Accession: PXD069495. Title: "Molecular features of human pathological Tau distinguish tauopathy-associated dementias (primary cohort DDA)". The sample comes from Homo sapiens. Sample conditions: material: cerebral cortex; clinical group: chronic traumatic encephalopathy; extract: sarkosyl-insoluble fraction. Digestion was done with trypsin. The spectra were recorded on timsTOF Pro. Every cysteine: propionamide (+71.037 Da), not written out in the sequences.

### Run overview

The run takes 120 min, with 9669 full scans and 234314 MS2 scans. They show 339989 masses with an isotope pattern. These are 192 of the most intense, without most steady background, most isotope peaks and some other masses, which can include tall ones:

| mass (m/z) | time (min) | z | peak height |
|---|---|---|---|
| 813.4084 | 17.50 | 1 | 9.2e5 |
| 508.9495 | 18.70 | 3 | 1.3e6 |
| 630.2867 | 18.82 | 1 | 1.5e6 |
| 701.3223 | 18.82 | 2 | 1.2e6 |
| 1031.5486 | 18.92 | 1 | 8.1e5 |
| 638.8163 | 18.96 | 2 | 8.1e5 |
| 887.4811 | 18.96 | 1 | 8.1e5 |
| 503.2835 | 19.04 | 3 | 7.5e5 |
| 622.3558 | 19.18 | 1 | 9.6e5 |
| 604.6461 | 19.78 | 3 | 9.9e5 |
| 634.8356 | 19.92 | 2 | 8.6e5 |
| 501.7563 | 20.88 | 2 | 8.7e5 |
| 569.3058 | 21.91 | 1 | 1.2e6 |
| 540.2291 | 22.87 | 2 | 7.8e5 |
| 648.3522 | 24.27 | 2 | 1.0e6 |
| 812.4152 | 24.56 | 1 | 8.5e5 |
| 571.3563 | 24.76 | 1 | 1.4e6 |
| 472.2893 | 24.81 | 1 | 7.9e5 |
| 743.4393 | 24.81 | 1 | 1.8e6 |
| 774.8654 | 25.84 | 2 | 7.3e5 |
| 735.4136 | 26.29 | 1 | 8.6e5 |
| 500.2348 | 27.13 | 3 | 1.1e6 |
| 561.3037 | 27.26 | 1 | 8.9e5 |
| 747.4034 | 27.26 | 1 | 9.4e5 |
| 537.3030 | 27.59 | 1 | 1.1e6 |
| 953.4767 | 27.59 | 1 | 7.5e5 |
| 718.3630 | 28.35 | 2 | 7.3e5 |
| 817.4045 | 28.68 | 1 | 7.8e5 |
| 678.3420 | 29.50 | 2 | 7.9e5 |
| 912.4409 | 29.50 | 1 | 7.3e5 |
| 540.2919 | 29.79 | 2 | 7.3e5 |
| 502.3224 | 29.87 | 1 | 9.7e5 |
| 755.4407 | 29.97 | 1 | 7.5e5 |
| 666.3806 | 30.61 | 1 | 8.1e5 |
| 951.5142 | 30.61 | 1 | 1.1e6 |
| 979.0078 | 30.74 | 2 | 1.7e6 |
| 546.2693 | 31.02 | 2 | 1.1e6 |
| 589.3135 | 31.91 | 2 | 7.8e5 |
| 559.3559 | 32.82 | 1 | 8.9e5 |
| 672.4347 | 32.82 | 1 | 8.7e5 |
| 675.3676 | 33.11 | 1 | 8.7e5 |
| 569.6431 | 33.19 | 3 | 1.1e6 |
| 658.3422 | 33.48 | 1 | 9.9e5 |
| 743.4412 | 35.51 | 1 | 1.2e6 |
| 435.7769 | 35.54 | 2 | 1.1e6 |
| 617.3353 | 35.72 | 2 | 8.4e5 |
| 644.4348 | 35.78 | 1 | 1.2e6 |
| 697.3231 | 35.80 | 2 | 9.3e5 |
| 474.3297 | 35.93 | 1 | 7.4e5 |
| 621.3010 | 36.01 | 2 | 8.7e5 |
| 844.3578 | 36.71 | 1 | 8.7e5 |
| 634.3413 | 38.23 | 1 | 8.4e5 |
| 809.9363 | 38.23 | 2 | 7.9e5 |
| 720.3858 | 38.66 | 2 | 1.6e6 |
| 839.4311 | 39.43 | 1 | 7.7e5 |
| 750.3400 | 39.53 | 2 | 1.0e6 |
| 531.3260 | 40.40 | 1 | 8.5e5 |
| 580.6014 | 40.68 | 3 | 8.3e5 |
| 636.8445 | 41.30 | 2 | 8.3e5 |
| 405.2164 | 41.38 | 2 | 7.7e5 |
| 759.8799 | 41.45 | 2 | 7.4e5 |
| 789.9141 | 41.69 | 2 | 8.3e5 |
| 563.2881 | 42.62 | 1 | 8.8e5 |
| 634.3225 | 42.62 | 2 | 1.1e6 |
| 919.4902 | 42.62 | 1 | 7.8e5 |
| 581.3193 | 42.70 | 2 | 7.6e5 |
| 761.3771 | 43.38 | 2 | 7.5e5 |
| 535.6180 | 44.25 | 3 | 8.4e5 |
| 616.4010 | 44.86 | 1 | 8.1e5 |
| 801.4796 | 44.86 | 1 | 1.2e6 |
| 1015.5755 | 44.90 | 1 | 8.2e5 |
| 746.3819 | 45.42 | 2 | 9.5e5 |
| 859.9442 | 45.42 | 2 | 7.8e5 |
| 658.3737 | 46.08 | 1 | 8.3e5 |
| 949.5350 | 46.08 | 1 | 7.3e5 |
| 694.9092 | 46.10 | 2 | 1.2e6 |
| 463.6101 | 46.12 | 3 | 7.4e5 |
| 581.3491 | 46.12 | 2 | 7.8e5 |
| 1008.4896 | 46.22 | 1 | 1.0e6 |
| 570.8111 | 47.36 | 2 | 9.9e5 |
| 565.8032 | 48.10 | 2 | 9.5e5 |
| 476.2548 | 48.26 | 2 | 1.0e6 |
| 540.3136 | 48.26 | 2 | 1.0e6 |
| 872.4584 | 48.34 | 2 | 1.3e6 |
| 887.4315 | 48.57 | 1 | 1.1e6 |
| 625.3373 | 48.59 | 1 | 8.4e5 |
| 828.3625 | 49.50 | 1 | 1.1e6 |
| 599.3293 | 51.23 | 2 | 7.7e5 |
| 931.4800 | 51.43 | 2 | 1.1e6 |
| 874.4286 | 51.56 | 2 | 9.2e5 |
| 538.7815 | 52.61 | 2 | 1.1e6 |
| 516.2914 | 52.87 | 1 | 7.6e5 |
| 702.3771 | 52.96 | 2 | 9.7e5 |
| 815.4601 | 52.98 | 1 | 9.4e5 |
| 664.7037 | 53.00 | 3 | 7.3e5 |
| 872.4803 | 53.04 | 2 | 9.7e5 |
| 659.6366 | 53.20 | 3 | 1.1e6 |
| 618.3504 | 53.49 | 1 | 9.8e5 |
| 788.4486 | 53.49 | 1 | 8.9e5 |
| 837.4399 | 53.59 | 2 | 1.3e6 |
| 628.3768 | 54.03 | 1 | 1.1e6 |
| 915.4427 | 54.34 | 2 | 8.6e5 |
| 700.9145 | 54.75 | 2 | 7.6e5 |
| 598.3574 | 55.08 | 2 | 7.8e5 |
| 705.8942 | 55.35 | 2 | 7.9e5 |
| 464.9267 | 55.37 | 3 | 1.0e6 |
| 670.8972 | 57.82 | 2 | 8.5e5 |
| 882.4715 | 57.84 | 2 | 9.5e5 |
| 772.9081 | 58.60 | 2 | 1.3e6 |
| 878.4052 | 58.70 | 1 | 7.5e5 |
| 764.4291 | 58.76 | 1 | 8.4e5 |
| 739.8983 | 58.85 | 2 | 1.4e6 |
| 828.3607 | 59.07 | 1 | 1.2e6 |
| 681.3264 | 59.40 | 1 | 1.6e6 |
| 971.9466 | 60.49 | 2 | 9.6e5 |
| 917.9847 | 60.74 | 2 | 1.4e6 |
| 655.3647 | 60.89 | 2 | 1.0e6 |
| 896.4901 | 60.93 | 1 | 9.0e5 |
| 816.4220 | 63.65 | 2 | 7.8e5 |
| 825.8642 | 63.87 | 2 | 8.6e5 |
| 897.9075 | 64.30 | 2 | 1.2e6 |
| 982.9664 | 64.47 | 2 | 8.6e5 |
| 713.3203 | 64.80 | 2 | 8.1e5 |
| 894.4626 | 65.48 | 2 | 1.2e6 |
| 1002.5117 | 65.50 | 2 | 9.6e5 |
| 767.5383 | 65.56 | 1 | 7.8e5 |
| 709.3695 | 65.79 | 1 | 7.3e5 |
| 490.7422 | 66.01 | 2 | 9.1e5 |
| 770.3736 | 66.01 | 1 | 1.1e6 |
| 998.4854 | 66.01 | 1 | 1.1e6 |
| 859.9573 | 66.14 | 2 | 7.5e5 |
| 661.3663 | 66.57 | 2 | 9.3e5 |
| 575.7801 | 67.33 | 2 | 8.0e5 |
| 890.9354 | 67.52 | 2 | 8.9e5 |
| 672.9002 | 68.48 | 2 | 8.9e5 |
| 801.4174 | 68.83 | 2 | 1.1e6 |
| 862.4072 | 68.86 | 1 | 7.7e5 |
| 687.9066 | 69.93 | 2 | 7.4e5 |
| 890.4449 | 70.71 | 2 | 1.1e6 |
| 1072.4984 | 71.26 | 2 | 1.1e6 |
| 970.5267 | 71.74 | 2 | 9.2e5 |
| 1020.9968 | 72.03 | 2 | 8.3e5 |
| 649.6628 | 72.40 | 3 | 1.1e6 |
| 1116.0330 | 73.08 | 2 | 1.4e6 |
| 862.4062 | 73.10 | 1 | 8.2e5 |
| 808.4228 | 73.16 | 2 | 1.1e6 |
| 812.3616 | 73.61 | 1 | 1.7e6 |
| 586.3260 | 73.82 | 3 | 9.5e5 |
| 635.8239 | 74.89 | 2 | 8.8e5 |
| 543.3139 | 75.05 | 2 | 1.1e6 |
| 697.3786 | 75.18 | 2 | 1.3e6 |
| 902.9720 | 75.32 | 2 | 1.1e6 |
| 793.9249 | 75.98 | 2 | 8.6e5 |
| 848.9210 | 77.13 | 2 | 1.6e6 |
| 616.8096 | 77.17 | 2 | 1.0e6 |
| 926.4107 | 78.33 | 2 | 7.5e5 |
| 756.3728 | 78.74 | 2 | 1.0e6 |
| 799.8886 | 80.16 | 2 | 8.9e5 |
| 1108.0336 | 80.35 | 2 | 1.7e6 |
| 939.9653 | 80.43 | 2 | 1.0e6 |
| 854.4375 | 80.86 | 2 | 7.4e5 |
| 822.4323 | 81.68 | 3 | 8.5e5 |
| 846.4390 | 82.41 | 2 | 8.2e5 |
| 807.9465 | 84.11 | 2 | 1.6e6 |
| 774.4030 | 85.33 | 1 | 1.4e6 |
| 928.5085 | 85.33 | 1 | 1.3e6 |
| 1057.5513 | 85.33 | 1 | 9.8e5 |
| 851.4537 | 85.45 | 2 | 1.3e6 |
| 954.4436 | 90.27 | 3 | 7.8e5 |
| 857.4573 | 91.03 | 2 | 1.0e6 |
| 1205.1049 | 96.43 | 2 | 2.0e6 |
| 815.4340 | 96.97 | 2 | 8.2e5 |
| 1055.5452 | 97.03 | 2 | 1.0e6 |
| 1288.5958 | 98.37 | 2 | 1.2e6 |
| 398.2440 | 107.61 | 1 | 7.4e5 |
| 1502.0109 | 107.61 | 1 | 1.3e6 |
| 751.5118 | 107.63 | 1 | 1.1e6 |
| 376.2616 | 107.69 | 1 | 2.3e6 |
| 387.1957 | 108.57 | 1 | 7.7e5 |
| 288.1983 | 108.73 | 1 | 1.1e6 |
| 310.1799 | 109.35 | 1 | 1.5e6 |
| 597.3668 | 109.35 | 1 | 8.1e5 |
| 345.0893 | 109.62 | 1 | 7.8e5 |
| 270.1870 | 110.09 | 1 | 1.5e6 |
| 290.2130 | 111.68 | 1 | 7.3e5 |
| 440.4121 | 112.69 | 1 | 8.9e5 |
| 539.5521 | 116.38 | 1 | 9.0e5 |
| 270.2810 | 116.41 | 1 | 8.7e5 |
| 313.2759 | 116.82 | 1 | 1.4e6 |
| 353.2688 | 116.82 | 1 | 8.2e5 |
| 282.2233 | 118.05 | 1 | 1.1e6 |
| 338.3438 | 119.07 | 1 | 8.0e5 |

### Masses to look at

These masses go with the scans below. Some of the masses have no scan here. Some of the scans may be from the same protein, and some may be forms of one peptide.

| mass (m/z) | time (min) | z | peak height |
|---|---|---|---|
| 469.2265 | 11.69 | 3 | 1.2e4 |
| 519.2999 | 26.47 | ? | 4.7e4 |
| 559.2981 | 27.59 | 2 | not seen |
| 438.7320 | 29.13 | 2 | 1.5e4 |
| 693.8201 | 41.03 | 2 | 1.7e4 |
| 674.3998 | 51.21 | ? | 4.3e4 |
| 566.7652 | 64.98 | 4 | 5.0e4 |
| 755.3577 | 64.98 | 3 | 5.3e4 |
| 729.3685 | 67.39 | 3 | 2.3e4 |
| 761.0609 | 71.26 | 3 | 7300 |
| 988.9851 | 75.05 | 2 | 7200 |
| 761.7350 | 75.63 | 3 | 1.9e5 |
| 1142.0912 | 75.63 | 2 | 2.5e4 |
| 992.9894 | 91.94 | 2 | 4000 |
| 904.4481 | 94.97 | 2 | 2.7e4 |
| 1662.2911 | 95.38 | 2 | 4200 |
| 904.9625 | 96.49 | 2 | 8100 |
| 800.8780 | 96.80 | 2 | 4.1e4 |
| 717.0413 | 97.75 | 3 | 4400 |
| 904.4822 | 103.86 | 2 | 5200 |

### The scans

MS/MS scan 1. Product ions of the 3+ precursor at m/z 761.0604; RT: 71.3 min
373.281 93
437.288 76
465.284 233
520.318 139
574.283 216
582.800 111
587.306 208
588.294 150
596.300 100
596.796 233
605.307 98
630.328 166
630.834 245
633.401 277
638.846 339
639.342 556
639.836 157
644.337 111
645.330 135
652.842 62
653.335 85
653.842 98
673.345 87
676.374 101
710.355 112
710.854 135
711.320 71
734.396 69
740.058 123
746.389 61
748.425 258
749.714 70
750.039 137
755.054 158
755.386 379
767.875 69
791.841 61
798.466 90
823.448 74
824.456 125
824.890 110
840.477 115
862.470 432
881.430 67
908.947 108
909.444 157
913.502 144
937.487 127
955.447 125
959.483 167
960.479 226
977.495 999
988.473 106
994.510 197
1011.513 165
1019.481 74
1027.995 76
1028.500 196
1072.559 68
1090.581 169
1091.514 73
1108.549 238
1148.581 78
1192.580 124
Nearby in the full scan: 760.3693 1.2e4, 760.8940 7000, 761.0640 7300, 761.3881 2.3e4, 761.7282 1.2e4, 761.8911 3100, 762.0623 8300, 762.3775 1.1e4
Matched peaks: 373.281 y3, 520.318 y4, 633.401 y5, 748.425 y6, 862.470 y7, 977.495 y8, 1090.581 y9, 587.306 y10++, 644.337 y11++, 908.947 y16++, 1027.995 y18++, 465.284 b4, 676.374 b6, 823.448 b7, 937.487 b8, 994.510 b9, 1108.549 b10, 596.300 b11++, 652.842 b12++, 710.355 b13++, 824.890 b15++, 881.430 b16++, 798.466 y7-CH4SO, 913.502 y8-CH4SO, 959.483 y8-H2O, 960.479 y8-NH3, 1072.559 y9-H2O, 1019.481 y18-NH3++, 1091.514 b10-NH3, 437.288 a4, 755.054 precursor-H2O+++, 755.386 precursor-NH3+++, 710.854 b13++ iso1, 909.444 y16++ iso1
Best candidate: IITHPNFNGNT(-18.01)LDNDIM(+15.99)LIK (prob. 90%)
From: Trypsin (P00761, Sus scrofa), a common contaminant

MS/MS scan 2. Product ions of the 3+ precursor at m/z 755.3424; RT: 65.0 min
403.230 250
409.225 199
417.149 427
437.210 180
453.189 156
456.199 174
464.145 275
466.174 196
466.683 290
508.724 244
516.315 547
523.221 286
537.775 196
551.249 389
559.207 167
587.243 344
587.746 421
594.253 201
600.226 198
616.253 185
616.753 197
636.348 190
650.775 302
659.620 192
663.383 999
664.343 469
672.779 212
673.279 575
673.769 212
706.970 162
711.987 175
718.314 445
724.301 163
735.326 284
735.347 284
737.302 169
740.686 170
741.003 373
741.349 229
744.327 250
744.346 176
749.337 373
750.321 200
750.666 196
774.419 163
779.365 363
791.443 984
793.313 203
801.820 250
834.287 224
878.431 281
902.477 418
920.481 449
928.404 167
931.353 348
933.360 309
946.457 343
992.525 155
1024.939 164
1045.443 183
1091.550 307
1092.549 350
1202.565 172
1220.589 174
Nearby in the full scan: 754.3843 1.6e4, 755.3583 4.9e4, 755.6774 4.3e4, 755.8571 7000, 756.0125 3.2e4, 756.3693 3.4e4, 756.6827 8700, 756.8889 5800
Matched peaks: none made
Best candidate: unidentified

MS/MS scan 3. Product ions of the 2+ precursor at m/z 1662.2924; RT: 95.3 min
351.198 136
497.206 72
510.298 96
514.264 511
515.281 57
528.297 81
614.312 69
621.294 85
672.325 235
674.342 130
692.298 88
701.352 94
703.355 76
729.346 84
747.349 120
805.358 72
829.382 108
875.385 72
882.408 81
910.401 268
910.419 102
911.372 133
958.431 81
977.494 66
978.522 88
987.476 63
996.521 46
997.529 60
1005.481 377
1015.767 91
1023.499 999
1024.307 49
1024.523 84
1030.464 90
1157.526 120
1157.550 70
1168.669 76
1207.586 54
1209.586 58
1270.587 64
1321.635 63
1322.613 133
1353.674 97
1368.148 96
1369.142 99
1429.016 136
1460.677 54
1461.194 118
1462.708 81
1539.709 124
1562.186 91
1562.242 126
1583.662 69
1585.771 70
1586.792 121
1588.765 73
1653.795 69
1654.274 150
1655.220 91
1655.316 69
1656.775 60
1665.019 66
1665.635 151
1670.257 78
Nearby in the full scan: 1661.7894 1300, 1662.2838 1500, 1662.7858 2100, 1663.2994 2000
Matched peaks: 351.198 y3, 514.264 y4, 829.382 y6, 958.431 y7, 1157.526 y9, 1270.587 y10, 1368.148 y24++, 1461.194 y26++, 1562.242 y28++, 747.349 b8, 910.419 b9, 1023.499 b10, 1207.586 b12, 1322.613 b13, 672.325 b7-H2O, 729.346 b8-H2O, 1005.481 b10-H2O, 1653.795 precursor-NH3++
Best candidate: SLTTGETGYIPSN(+0.98)YVAPVDSIQAEEWYFGK (prob. 80%)
From: Tyrosine-protein kinase Fyn (FYN, P06241), if the peptide is right

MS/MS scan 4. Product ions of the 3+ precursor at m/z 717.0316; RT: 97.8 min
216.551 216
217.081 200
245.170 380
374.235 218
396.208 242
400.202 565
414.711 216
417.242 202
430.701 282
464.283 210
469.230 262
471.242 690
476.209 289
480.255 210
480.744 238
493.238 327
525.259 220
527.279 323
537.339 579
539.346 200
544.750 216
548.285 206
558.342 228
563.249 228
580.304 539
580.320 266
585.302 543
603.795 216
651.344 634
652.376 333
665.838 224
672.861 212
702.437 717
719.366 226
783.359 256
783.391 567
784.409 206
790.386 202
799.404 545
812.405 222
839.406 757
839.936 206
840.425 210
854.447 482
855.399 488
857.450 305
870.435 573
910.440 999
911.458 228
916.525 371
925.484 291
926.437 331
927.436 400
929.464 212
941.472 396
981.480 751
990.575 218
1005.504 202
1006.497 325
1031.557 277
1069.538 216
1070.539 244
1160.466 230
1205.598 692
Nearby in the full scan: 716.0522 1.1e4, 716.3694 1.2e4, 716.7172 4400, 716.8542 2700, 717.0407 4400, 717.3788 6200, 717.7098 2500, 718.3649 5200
Matched peaks: 417.242 y3, 580.304 y4, 651.344 y5, 839.406 y7, 910.440 y8, 981.480 y9, 537.339 b5, 652.376 b6, 799.404 b7, 870.435 b8, 941.472 b9, 1069.538 b10, 1070.539 b10 iso1
Best candidate: LPNLVDM(+15.99)AAQVAAGMAYIER (prob. 99%)
From: Tyrosine-protein kinase Fyn (FYN, P06241)

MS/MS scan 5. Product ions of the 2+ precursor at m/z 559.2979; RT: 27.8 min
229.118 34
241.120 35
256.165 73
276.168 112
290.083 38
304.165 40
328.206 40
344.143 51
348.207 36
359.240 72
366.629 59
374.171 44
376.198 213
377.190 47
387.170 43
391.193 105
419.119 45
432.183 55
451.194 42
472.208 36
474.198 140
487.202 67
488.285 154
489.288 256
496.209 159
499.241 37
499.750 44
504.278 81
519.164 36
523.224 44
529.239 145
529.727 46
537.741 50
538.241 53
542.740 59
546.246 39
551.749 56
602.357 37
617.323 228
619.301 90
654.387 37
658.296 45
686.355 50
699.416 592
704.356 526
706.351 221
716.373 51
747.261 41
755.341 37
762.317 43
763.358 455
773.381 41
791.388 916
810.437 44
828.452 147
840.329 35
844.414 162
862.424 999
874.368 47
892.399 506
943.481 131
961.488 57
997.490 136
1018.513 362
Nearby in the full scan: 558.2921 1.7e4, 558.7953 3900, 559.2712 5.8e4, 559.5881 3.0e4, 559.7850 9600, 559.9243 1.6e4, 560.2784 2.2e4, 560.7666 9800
Matched peaks: 359.240 y3, 488.285 y4, 617.323 y5, 704.356 y6, 791.388 y7, 862.424 y8, 961.488 y9, 1018.513 y10, 256.165 b3, 773.381 y7-H2O, 844.414 y8-H2O
Best candidate: VGVASSEELAR (prob. 99%)
From: Synaptosomal-associated protein 29 (SNAP29, O95721)
Another precursor seems to contribute: CDEPILSNR [z=2] - 419.119 b3, 602.357 y5, 699.416 y6, 828.452 y7, 943.481 y8

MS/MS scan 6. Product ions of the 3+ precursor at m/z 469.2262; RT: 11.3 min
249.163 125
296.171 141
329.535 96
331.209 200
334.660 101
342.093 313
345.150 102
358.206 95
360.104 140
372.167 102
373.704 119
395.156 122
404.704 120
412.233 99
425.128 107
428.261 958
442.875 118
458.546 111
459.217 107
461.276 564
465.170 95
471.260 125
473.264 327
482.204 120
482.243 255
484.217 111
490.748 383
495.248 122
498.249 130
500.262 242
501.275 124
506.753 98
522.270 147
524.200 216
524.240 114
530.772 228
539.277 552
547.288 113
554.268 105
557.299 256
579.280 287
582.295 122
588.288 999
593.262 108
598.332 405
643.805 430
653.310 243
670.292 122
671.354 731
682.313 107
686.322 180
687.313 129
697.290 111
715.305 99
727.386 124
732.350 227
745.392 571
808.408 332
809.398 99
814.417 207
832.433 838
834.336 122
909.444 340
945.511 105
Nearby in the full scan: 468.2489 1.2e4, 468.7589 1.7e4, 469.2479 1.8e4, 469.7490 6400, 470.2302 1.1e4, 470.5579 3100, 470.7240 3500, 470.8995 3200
Matched peaks: 461.276 y4, 598.332 y5, 745.392 y6, 832.433 y7, 945.511 y8, 473.264 y8++, 530.772 y9++, 588.288 y10++, 727.386 y6-H2O, 814.417 y7-H2O, 522.270 y9-NH3++, 579.280 y10-H2O++, 643.805 y11-H2O++, 342.093 int EDD-H2O, 360.104 int EDD, 372.167 int SFH, 500.262 int SFHK
Best candidate: TEDDLSFHKGEK (prob. 99%)
From: Tyrosine-protein kinase Fyn (FYN, P06241)

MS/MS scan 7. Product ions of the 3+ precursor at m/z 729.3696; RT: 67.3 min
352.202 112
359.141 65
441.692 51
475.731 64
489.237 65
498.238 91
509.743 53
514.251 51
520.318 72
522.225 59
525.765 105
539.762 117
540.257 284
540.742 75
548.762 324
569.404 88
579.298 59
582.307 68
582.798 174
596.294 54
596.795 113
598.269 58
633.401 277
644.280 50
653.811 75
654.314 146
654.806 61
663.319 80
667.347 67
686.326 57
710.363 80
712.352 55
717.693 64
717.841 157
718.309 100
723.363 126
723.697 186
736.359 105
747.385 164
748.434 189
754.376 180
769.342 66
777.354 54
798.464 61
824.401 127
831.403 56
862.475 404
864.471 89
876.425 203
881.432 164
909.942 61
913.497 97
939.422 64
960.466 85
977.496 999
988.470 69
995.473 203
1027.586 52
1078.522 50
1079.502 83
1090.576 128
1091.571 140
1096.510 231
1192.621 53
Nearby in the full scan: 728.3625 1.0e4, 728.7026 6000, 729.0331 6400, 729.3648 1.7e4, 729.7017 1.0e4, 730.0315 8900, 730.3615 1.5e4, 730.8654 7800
Compared with scan 1, this peptide measures about 95.07 Da lighter. The peaks in common include that scan's y4, y5, y6, y7, y8 and y9. Moved by the same mass, divided by the ion's charge: that scan's b11++ to 548.762 (b10++ here), b15++ to 777.354 (b14++ here).
Matched peaks: 520.318 y4, 633.401 y5, 748.434 y6, 862.475 y7, 977.496 y8, 1090.576 y9, 352.202 b3, 710.363 b6, 824.401 b7, 881.432 b8, 995.473 b9, 498.238 b9++, 1096.510 b10, 548.762 b10++, 777.354 b14++, 569.404 y5-CH4SO, 913.497 y8-CH4SO, 960.466 y8-NH3, 489.237 b9-H2O++, 1078.522 b10-H2O, 1079.502 b10-NH3, 539.762 b10-H2O++, 540.257 b10-NH3++, 596.294 b11-H2O++, 596.795 b11-NH3++, 653.811 b12-H2O++, 654.314 b12-NH3++, 723.363 precursor-H2O+++, 723.697 precursor-NH3+++, 644.280 int PNFNGN, 1091.571 y9 iso1
Best candidate: ITHPNFNGNTLDNDIM(+15.99)LIK (prob. 99%)
From: Trypsin (P00761, Sus scrofa), a common contaminant

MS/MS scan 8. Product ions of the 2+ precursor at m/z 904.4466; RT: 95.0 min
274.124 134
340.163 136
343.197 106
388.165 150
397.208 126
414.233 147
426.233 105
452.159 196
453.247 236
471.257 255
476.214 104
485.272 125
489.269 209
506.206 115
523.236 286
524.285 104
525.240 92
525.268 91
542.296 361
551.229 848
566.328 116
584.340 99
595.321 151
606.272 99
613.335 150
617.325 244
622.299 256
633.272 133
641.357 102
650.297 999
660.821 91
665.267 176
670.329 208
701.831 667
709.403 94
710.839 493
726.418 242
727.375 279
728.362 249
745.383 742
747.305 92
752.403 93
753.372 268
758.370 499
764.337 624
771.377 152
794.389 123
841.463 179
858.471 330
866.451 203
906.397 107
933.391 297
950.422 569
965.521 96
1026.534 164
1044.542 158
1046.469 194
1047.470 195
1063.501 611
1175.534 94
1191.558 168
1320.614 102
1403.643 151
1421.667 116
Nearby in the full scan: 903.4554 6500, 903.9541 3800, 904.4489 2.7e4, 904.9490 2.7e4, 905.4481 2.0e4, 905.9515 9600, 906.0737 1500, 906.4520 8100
Matched peaks: 489.269 y5, 617.325 y6, 745.383 y7, 858.471 y8, 1044.542 y9, 274.124 b2, 388.165 b3, 551.229 b4, 650.297 b5, 764.337 b6, 950.422 b7, 1063.501 b8, 1191.558 b9, 471.257 y5-H2O, 727.375 y7-H2O, 728.362 y7-NH3, 1026.534 y9-H2O, 633.272 b5-NH3, 747.305 b6-NH3, 933.391 b7-NH3, 1046.469 b8-NH3, 1403.643 b11-NH3, 523.236 a4, 622.299 a5, 343.197 int QTI, 414.233 int QTIA, 452.159 int CNY, 1047.470 b8-NH3 iso1
Best candidate: VCNYVNWIQQTIAAN (prob. 99%)
From: Trypsin (P00761, Sus scrofa), a common contaminant

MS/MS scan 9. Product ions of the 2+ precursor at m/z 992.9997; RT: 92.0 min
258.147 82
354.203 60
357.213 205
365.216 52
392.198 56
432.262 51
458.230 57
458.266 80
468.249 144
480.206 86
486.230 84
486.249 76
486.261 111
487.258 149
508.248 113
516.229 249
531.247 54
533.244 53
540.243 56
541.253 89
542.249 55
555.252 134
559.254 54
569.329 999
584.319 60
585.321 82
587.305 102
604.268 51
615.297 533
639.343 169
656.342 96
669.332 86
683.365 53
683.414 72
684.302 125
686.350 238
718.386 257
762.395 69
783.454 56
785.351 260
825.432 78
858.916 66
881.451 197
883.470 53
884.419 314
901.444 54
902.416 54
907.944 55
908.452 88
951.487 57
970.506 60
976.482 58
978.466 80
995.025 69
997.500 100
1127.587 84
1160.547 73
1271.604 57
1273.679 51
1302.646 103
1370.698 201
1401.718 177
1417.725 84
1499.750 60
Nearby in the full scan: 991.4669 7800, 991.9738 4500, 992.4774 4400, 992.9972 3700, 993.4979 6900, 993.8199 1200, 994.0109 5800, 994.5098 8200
Matched peaks: 392.198 y3, 555.252 y4, 684.302 y5, 785.351 y6, 884.419 y7, 997.500 y8, 1160.547 y9, 1370.698 y11, 1499.750 y12, 907.944 y15++, 357.213 b4, 486.261 b5, 615.297 b6, 825.432 b8, 468.249 b5-H2O, 587.305 a6, 908.452 y15++ iso1
Best candidate: AVVSEEPIYIVTEYMNK (prob. 99%)
From: Tyrosine-protein kinase Fyn (FYN, P06241)

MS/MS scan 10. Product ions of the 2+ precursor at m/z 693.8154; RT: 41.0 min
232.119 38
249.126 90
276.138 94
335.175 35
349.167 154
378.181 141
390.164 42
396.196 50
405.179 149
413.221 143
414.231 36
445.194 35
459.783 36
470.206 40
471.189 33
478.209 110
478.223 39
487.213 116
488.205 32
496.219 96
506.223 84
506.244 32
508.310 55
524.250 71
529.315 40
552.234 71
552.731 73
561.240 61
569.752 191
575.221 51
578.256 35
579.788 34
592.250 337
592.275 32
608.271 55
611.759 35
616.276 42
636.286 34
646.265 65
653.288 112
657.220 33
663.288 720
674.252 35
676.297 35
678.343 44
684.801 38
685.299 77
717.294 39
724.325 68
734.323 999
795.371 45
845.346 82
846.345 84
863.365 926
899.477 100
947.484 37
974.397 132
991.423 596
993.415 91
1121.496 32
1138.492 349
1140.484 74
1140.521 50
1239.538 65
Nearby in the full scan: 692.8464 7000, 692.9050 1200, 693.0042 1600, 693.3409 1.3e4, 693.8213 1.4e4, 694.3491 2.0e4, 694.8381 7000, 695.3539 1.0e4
Matched peaks: 349.167 y2, 478.209 y3, 592.250 y4, 663.288 y5, 734.323 y6, 863.365 y7, 991.423 y8, 496.219 y8++, 1138.492 y9, 569.752 y9++, 1239.538 y10, 249.126 b2, 396.196 b3, 524.250 b4, 653.288 b5, 724.325 b6, 795.371 b7, 575.221 y4-NH3, 646.265 y5-NH3, 717.294 y6-NH3, 845.346 y7-H2O, 846.345 y7-NH3, 974.397 y8-NH3, 487.213 y8-H2O++, 561.240 y9-NH3++, 611.759 y10-NH3++, 378.181 b3-H2O, 506.244 b4-H2O, 684.801 precursor-H2O++, 685.299 precursor-NH3++, 405.179 int FQE, 506.223 int TFQE
Best candidate: FTFQEAANECR (prob. 99%)
From: Aggrecan core protein (ACAN, P16112)

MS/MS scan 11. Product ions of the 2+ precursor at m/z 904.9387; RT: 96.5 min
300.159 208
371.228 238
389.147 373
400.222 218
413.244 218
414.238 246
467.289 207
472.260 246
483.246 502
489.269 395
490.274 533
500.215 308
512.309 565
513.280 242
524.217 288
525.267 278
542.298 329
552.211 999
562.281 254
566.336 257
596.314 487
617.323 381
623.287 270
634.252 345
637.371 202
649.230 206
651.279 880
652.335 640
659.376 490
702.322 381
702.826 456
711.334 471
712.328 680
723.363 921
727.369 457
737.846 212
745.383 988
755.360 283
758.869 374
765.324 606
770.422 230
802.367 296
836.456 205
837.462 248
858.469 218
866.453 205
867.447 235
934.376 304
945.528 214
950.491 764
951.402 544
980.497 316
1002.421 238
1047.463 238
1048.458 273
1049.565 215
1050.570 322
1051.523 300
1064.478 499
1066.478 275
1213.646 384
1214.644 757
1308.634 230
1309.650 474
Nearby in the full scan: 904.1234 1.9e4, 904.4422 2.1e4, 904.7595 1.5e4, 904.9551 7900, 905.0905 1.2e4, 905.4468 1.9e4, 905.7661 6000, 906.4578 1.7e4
Against scan 8, the neutral mass is about 0.98 Da heavier. Recurring here: scan 8's y5, y6, y7 and y8. Shifted by that mass: scan 8's b3 to 389.147, b4 to 552.211, b5 to 651.279, b6 to 765.324, b7 to 951.402.
Matched peaks: 489.269 y5, 617.323 y6, 745.383 y7, 858.469 y8, 389.147 b3, 552.211 b4, 651.279 b5, 765.324 b6, 951.402 b7, 1064.478 b8, 727.369 y7-H2O, 634.252 b5-NH3, 934.376 b7-NH3, 1047.463 b8-NH3, 524.217 a4, 623.287 a5, 513.280 int VNWI, 1048.458 b8-NH3 iso1
Best candidate: VCN(+0.98)YVNWIQQTIAAN (prob. 95%)
From: Trypsin (P00761, Sus scrofa), a common contaminant

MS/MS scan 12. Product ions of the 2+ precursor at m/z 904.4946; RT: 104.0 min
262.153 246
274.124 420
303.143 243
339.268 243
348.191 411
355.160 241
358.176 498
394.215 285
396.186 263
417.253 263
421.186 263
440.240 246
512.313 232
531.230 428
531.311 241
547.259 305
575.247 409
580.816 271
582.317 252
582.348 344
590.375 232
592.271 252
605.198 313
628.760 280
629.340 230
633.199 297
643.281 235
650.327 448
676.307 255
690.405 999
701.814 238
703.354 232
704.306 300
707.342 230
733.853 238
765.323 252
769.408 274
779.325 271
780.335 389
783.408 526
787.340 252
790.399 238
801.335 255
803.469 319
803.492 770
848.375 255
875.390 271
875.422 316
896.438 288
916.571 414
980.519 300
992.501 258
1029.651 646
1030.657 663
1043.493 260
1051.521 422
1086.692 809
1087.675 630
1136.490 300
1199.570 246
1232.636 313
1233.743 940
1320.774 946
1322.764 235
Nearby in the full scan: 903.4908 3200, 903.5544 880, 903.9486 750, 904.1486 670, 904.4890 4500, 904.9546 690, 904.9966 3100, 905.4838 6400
Matched peaks: 690.405 y6, 803.492 y7, 916.571 y8, 1029.651 y9, 1086.692 y10, 1233.743 y11, 1320.774 y12, 803.469 y14++, 575.247 b5, 779.325 b7, 704.306 b6-H2O, 421.186 int WSF, 1030.657 y9 iso1
Best candidate: SDVWSFGILLTELVTK (prob. 99%)
From: Tyrosine-protein kinase Fyn (FYN, P06241)

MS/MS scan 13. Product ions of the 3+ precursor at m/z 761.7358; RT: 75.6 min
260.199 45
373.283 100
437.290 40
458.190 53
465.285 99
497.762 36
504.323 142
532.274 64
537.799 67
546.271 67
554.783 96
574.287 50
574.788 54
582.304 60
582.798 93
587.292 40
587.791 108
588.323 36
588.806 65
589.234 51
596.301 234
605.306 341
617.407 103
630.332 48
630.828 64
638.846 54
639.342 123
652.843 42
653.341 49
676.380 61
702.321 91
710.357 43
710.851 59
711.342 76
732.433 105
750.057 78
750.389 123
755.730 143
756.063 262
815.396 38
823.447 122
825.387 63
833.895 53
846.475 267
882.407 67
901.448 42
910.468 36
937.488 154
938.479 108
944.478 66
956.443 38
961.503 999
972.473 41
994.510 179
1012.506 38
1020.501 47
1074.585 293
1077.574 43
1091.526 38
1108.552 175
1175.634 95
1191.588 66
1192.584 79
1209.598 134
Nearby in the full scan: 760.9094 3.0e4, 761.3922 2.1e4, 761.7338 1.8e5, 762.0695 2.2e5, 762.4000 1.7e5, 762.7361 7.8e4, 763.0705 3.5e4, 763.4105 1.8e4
Compared with scan 1, this peptide measures about 2.03 Da heavier. Shared peaks include that scan's b4, b6, b7, b8, b9, b10 and y3. Shifted by that mass, divided by the ion's charge: that scan's y10++ to 588.323.
Matched peaks: 260.199 y2, 373.283 y3, 504.323 y4, 617.407 y5, 732.433 y6, 846.475 y7, 961.503 y8, 1074.585 y9, 537.799 y9++, 1175.634 y10, 588.323 y10++, 465.285 b4, 676.380 b6, 823.447 b7, 937.488 b8, 994.510 b9, 497.762 b9++, 1108.552 b10, 554.783 b10++, 1209.598 b11, 605.306 b11++, 833.895 b15++, 1012.506 b18++, 944.478 y8-NH3, 901.448 y16-NH3++, 1020.501 y18-NH3++, 1091.526 b10-NH3, 546.271 b10-NH3++, 1191.588 b11-H2O, 1192.584 b11-NH3, 596.301 b11-H2O++, 652.843 b12-H2O++, 653.341 b12-NH3++, 710.357 b13-H2O++, 710.851 b13-NH3++, 825.387 b15-NH3++, 437.290 a4, 755.730 precursor-H2O+++, 756.063 precursor-NH3+++, 458.190 int LDND
Best candidate: IITHPNFNGNTLDNDIMLIK (prob. 99%)
From: Trypsin (P00761, Sus scrofa), a common contaminant

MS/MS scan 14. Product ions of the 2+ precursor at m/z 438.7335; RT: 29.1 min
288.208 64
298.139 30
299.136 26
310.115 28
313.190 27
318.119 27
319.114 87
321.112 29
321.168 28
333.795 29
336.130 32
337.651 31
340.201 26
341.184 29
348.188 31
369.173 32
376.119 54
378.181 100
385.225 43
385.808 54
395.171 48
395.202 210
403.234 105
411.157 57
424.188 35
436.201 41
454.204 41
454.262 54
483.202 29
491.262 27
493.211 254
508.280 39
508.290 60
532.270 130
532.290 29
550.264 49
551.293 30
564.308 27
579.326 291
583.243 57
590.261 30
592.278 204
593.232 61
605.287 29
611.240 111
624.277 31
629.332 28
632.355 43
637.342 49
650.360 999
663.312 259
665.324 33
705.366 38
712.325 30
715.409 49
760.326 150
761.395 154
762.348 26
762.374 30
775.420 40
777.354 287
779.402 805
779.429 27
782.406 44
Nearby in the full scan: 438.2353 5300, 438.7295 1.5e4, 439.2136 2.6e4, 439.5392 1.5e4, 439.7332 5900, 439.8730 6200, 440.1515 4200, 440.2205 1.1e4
Matched peaks: 395.202 y3, 508.290 y4, 579.326 y5, 650.360 y6, 779.402 y7, 298.139 b3, 369.173 b4, 378.181 y3-NH3, 491.262 y4-NH3, 761.395 y7-H2O, 762.374 y7-NH3, 341.184 a4, 348.188 int ALY
Best candidate: PEAALYGR (prob. 99%)
From: Tyrosine-protein kinase Fyn (FYN, P06241) (or a close relative)

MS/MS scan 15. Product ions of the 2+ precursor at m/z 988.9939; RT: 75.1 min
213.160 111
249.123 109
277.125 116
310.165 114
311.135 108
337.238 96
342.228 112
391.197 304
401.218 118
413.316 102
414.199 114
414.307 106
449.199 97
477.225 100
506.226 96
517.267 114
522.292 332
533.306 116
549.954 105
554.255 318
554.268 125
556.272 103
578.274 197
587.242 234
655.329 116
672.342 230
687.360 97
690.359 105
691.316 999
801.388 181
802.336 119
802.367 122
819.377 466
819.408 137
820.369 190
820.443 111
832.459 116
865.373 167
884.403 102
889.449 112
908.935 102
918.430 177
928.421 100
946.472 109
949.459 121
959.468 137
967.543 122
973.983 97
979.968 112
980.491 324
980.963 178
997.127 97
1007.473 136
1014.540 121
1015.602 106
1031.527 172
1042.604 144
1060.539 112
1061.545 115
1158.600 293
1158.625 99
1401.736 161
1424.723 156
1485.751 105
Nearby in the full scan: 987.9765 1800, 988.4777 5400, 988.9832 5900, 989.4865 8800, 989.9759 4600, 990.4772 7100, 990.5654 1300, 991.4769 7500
Matched peaks: 391.197 y3, 554.255 y4, 691.316 y5, 819.377 y6, 918.430 y7, 1031.527 y8, 889.449 y14++, 690.359 b6, 946.472 b8, 1158.625 b10, 802.336 y6-NH3, 672.342 b6-H2O, 801.388 b7-NH3, 980.491 precursor-NH3++, 506.226 int QFET
Best candidate: AQFETLQQLVQHYSER (prob. 99%)
From: Tyrosine-protein kinase Fyn (FYN, P06241)

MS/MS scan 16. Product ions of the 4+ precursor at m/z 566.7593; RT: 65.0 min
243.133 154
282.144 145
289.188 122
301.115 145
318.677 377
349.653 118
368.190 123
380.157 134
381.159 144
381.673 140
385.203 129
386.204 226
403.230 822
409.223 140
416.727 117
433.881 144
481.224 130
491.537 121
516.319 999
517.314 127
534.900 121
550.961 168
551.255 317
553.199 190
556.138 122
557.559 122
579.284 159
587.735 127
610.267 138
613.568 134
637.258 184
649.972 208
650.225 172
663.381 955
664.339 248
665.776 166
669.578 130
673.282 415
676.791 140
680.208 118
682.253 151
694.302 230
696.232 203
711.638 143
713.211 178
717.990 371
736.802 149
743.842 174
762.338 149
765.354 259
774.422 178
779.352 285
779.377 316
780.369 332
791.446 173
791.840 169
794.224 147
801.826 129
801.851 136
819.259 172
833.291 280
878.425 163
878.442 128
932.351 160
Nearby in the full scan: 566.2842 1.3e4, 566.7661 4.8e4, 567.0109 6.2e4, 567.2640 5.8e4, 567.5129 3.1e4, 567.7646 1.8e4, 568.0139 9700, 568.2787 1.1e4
Matched peaks: 289.188 y3, 403.230 y4, 516.319 y5, 663.381 y6, 791.446 y7, 637.258 y11++, 551.255 b5, 664.339 b6, 779.377 b7, 878.442 b8, 386.204 y4-NH3, 774.422 y7-NH3, 791.840 y14-H2O++, 282.144 b3-H2O, 762.338 b7-NH3, 381.673 b7-NH3++, 301.115 int GNE
Best candidate: LGEHNIDVLEGNEQFINAAK and an iron(III) ion in place of three protons (+52.911 Da), position not fixed by the fragments (prob. 90%)
From: Trypsin (P00761, Sus scrofa), a common contaminant

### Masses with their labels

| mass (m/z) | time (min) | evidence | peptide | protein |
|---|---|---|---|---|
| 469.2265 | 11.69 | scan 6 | TEDDLSFHKGEK | FYN |
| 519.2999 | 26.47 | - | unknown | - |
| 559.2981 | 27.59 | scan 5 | VGVASSEELAR | SNAP29 |
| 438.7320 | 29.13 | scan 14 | PEAALYGR | FYN (or a close relative) |
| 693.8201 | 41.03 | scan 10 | FTFQEAANECR | ACAN |
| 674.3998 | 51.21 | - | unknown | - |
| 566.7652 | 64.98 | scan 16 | LGEHNIDVLEGNEQFINAAK plus an iron(III) ion in place of three protons (+52.911 Da), site not determined | Trypsin (P00761) of Sus scrofa, a contaminant |
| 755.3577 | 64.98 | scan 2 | unknown | - |
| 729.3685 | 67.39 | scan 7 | ITHPNFNGNTLDNDIM(+15.99)LIK | Trypsin (P00761) of Sus scrofa, a contaminant |
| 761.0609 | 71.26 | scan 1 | IITHPNFNGNT(-18.01)LDNDIM(+15.99)LIK | Trypsin (P00761) of Sus scrofa, a contaminant |
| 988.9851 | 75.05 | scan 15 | AQFETLQQLVQHYSER | FYN |
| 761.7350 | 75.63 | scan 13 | IITHPNFNGNTLDNDIMLIK | Trypsin (P00761) of Sus scrofa, a contaminant |
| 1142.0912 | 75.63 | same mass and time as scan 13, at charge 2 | IITHPNFNGNTLDNDIMLIK | Trypsin (P00761) of Sus scrofa, a contaminant |
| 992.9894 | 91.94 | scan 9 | AVVSEEPIYIVTEYMNK | FYN |
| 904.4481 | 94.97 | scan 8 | VCNYVNWIQQTIAAN | Trypsin (P00761) of Sus scrofa, a contaminant |
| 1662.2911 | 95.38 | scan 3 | SLTTGETGYIPSN(+0.98)YVAPVDSIQAEEWYFGK (uncertain) | FYN, if the peptide is right |
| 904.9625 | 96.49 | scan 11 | VCN(+0.98)YVNWIQQTIAAN | Trypsin (P00761) of Sus scrofa, a contaminant |
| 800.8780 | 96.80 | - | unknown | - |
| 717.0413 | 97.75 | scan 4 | LPNLVDM(+15.99)AAQVAAGMAYIER | FYN |
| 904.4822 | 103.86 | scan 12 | SDVWSFGILLTELVTK | FYN |

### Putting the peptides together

- Scans 1, 7, 8, 11, 13 and 16: 4 peptides of Trypsin (P00761, Sus scrofa), a common contaminant. These scans cover residues 58-97 and 217-231 of its 231 residues.
- Scans 4, 6, 9, 12, 14 and 15: 6 peptides of Tyrosine-protein kinase Fyn (FYN, P06241). These scans cover residues 97-108, 219-234, 331-347, 364-383, 435-442 and 447-462 of its 537 residues. 1 of the peptides could also come from a close relative. Scan 3 may belong here too.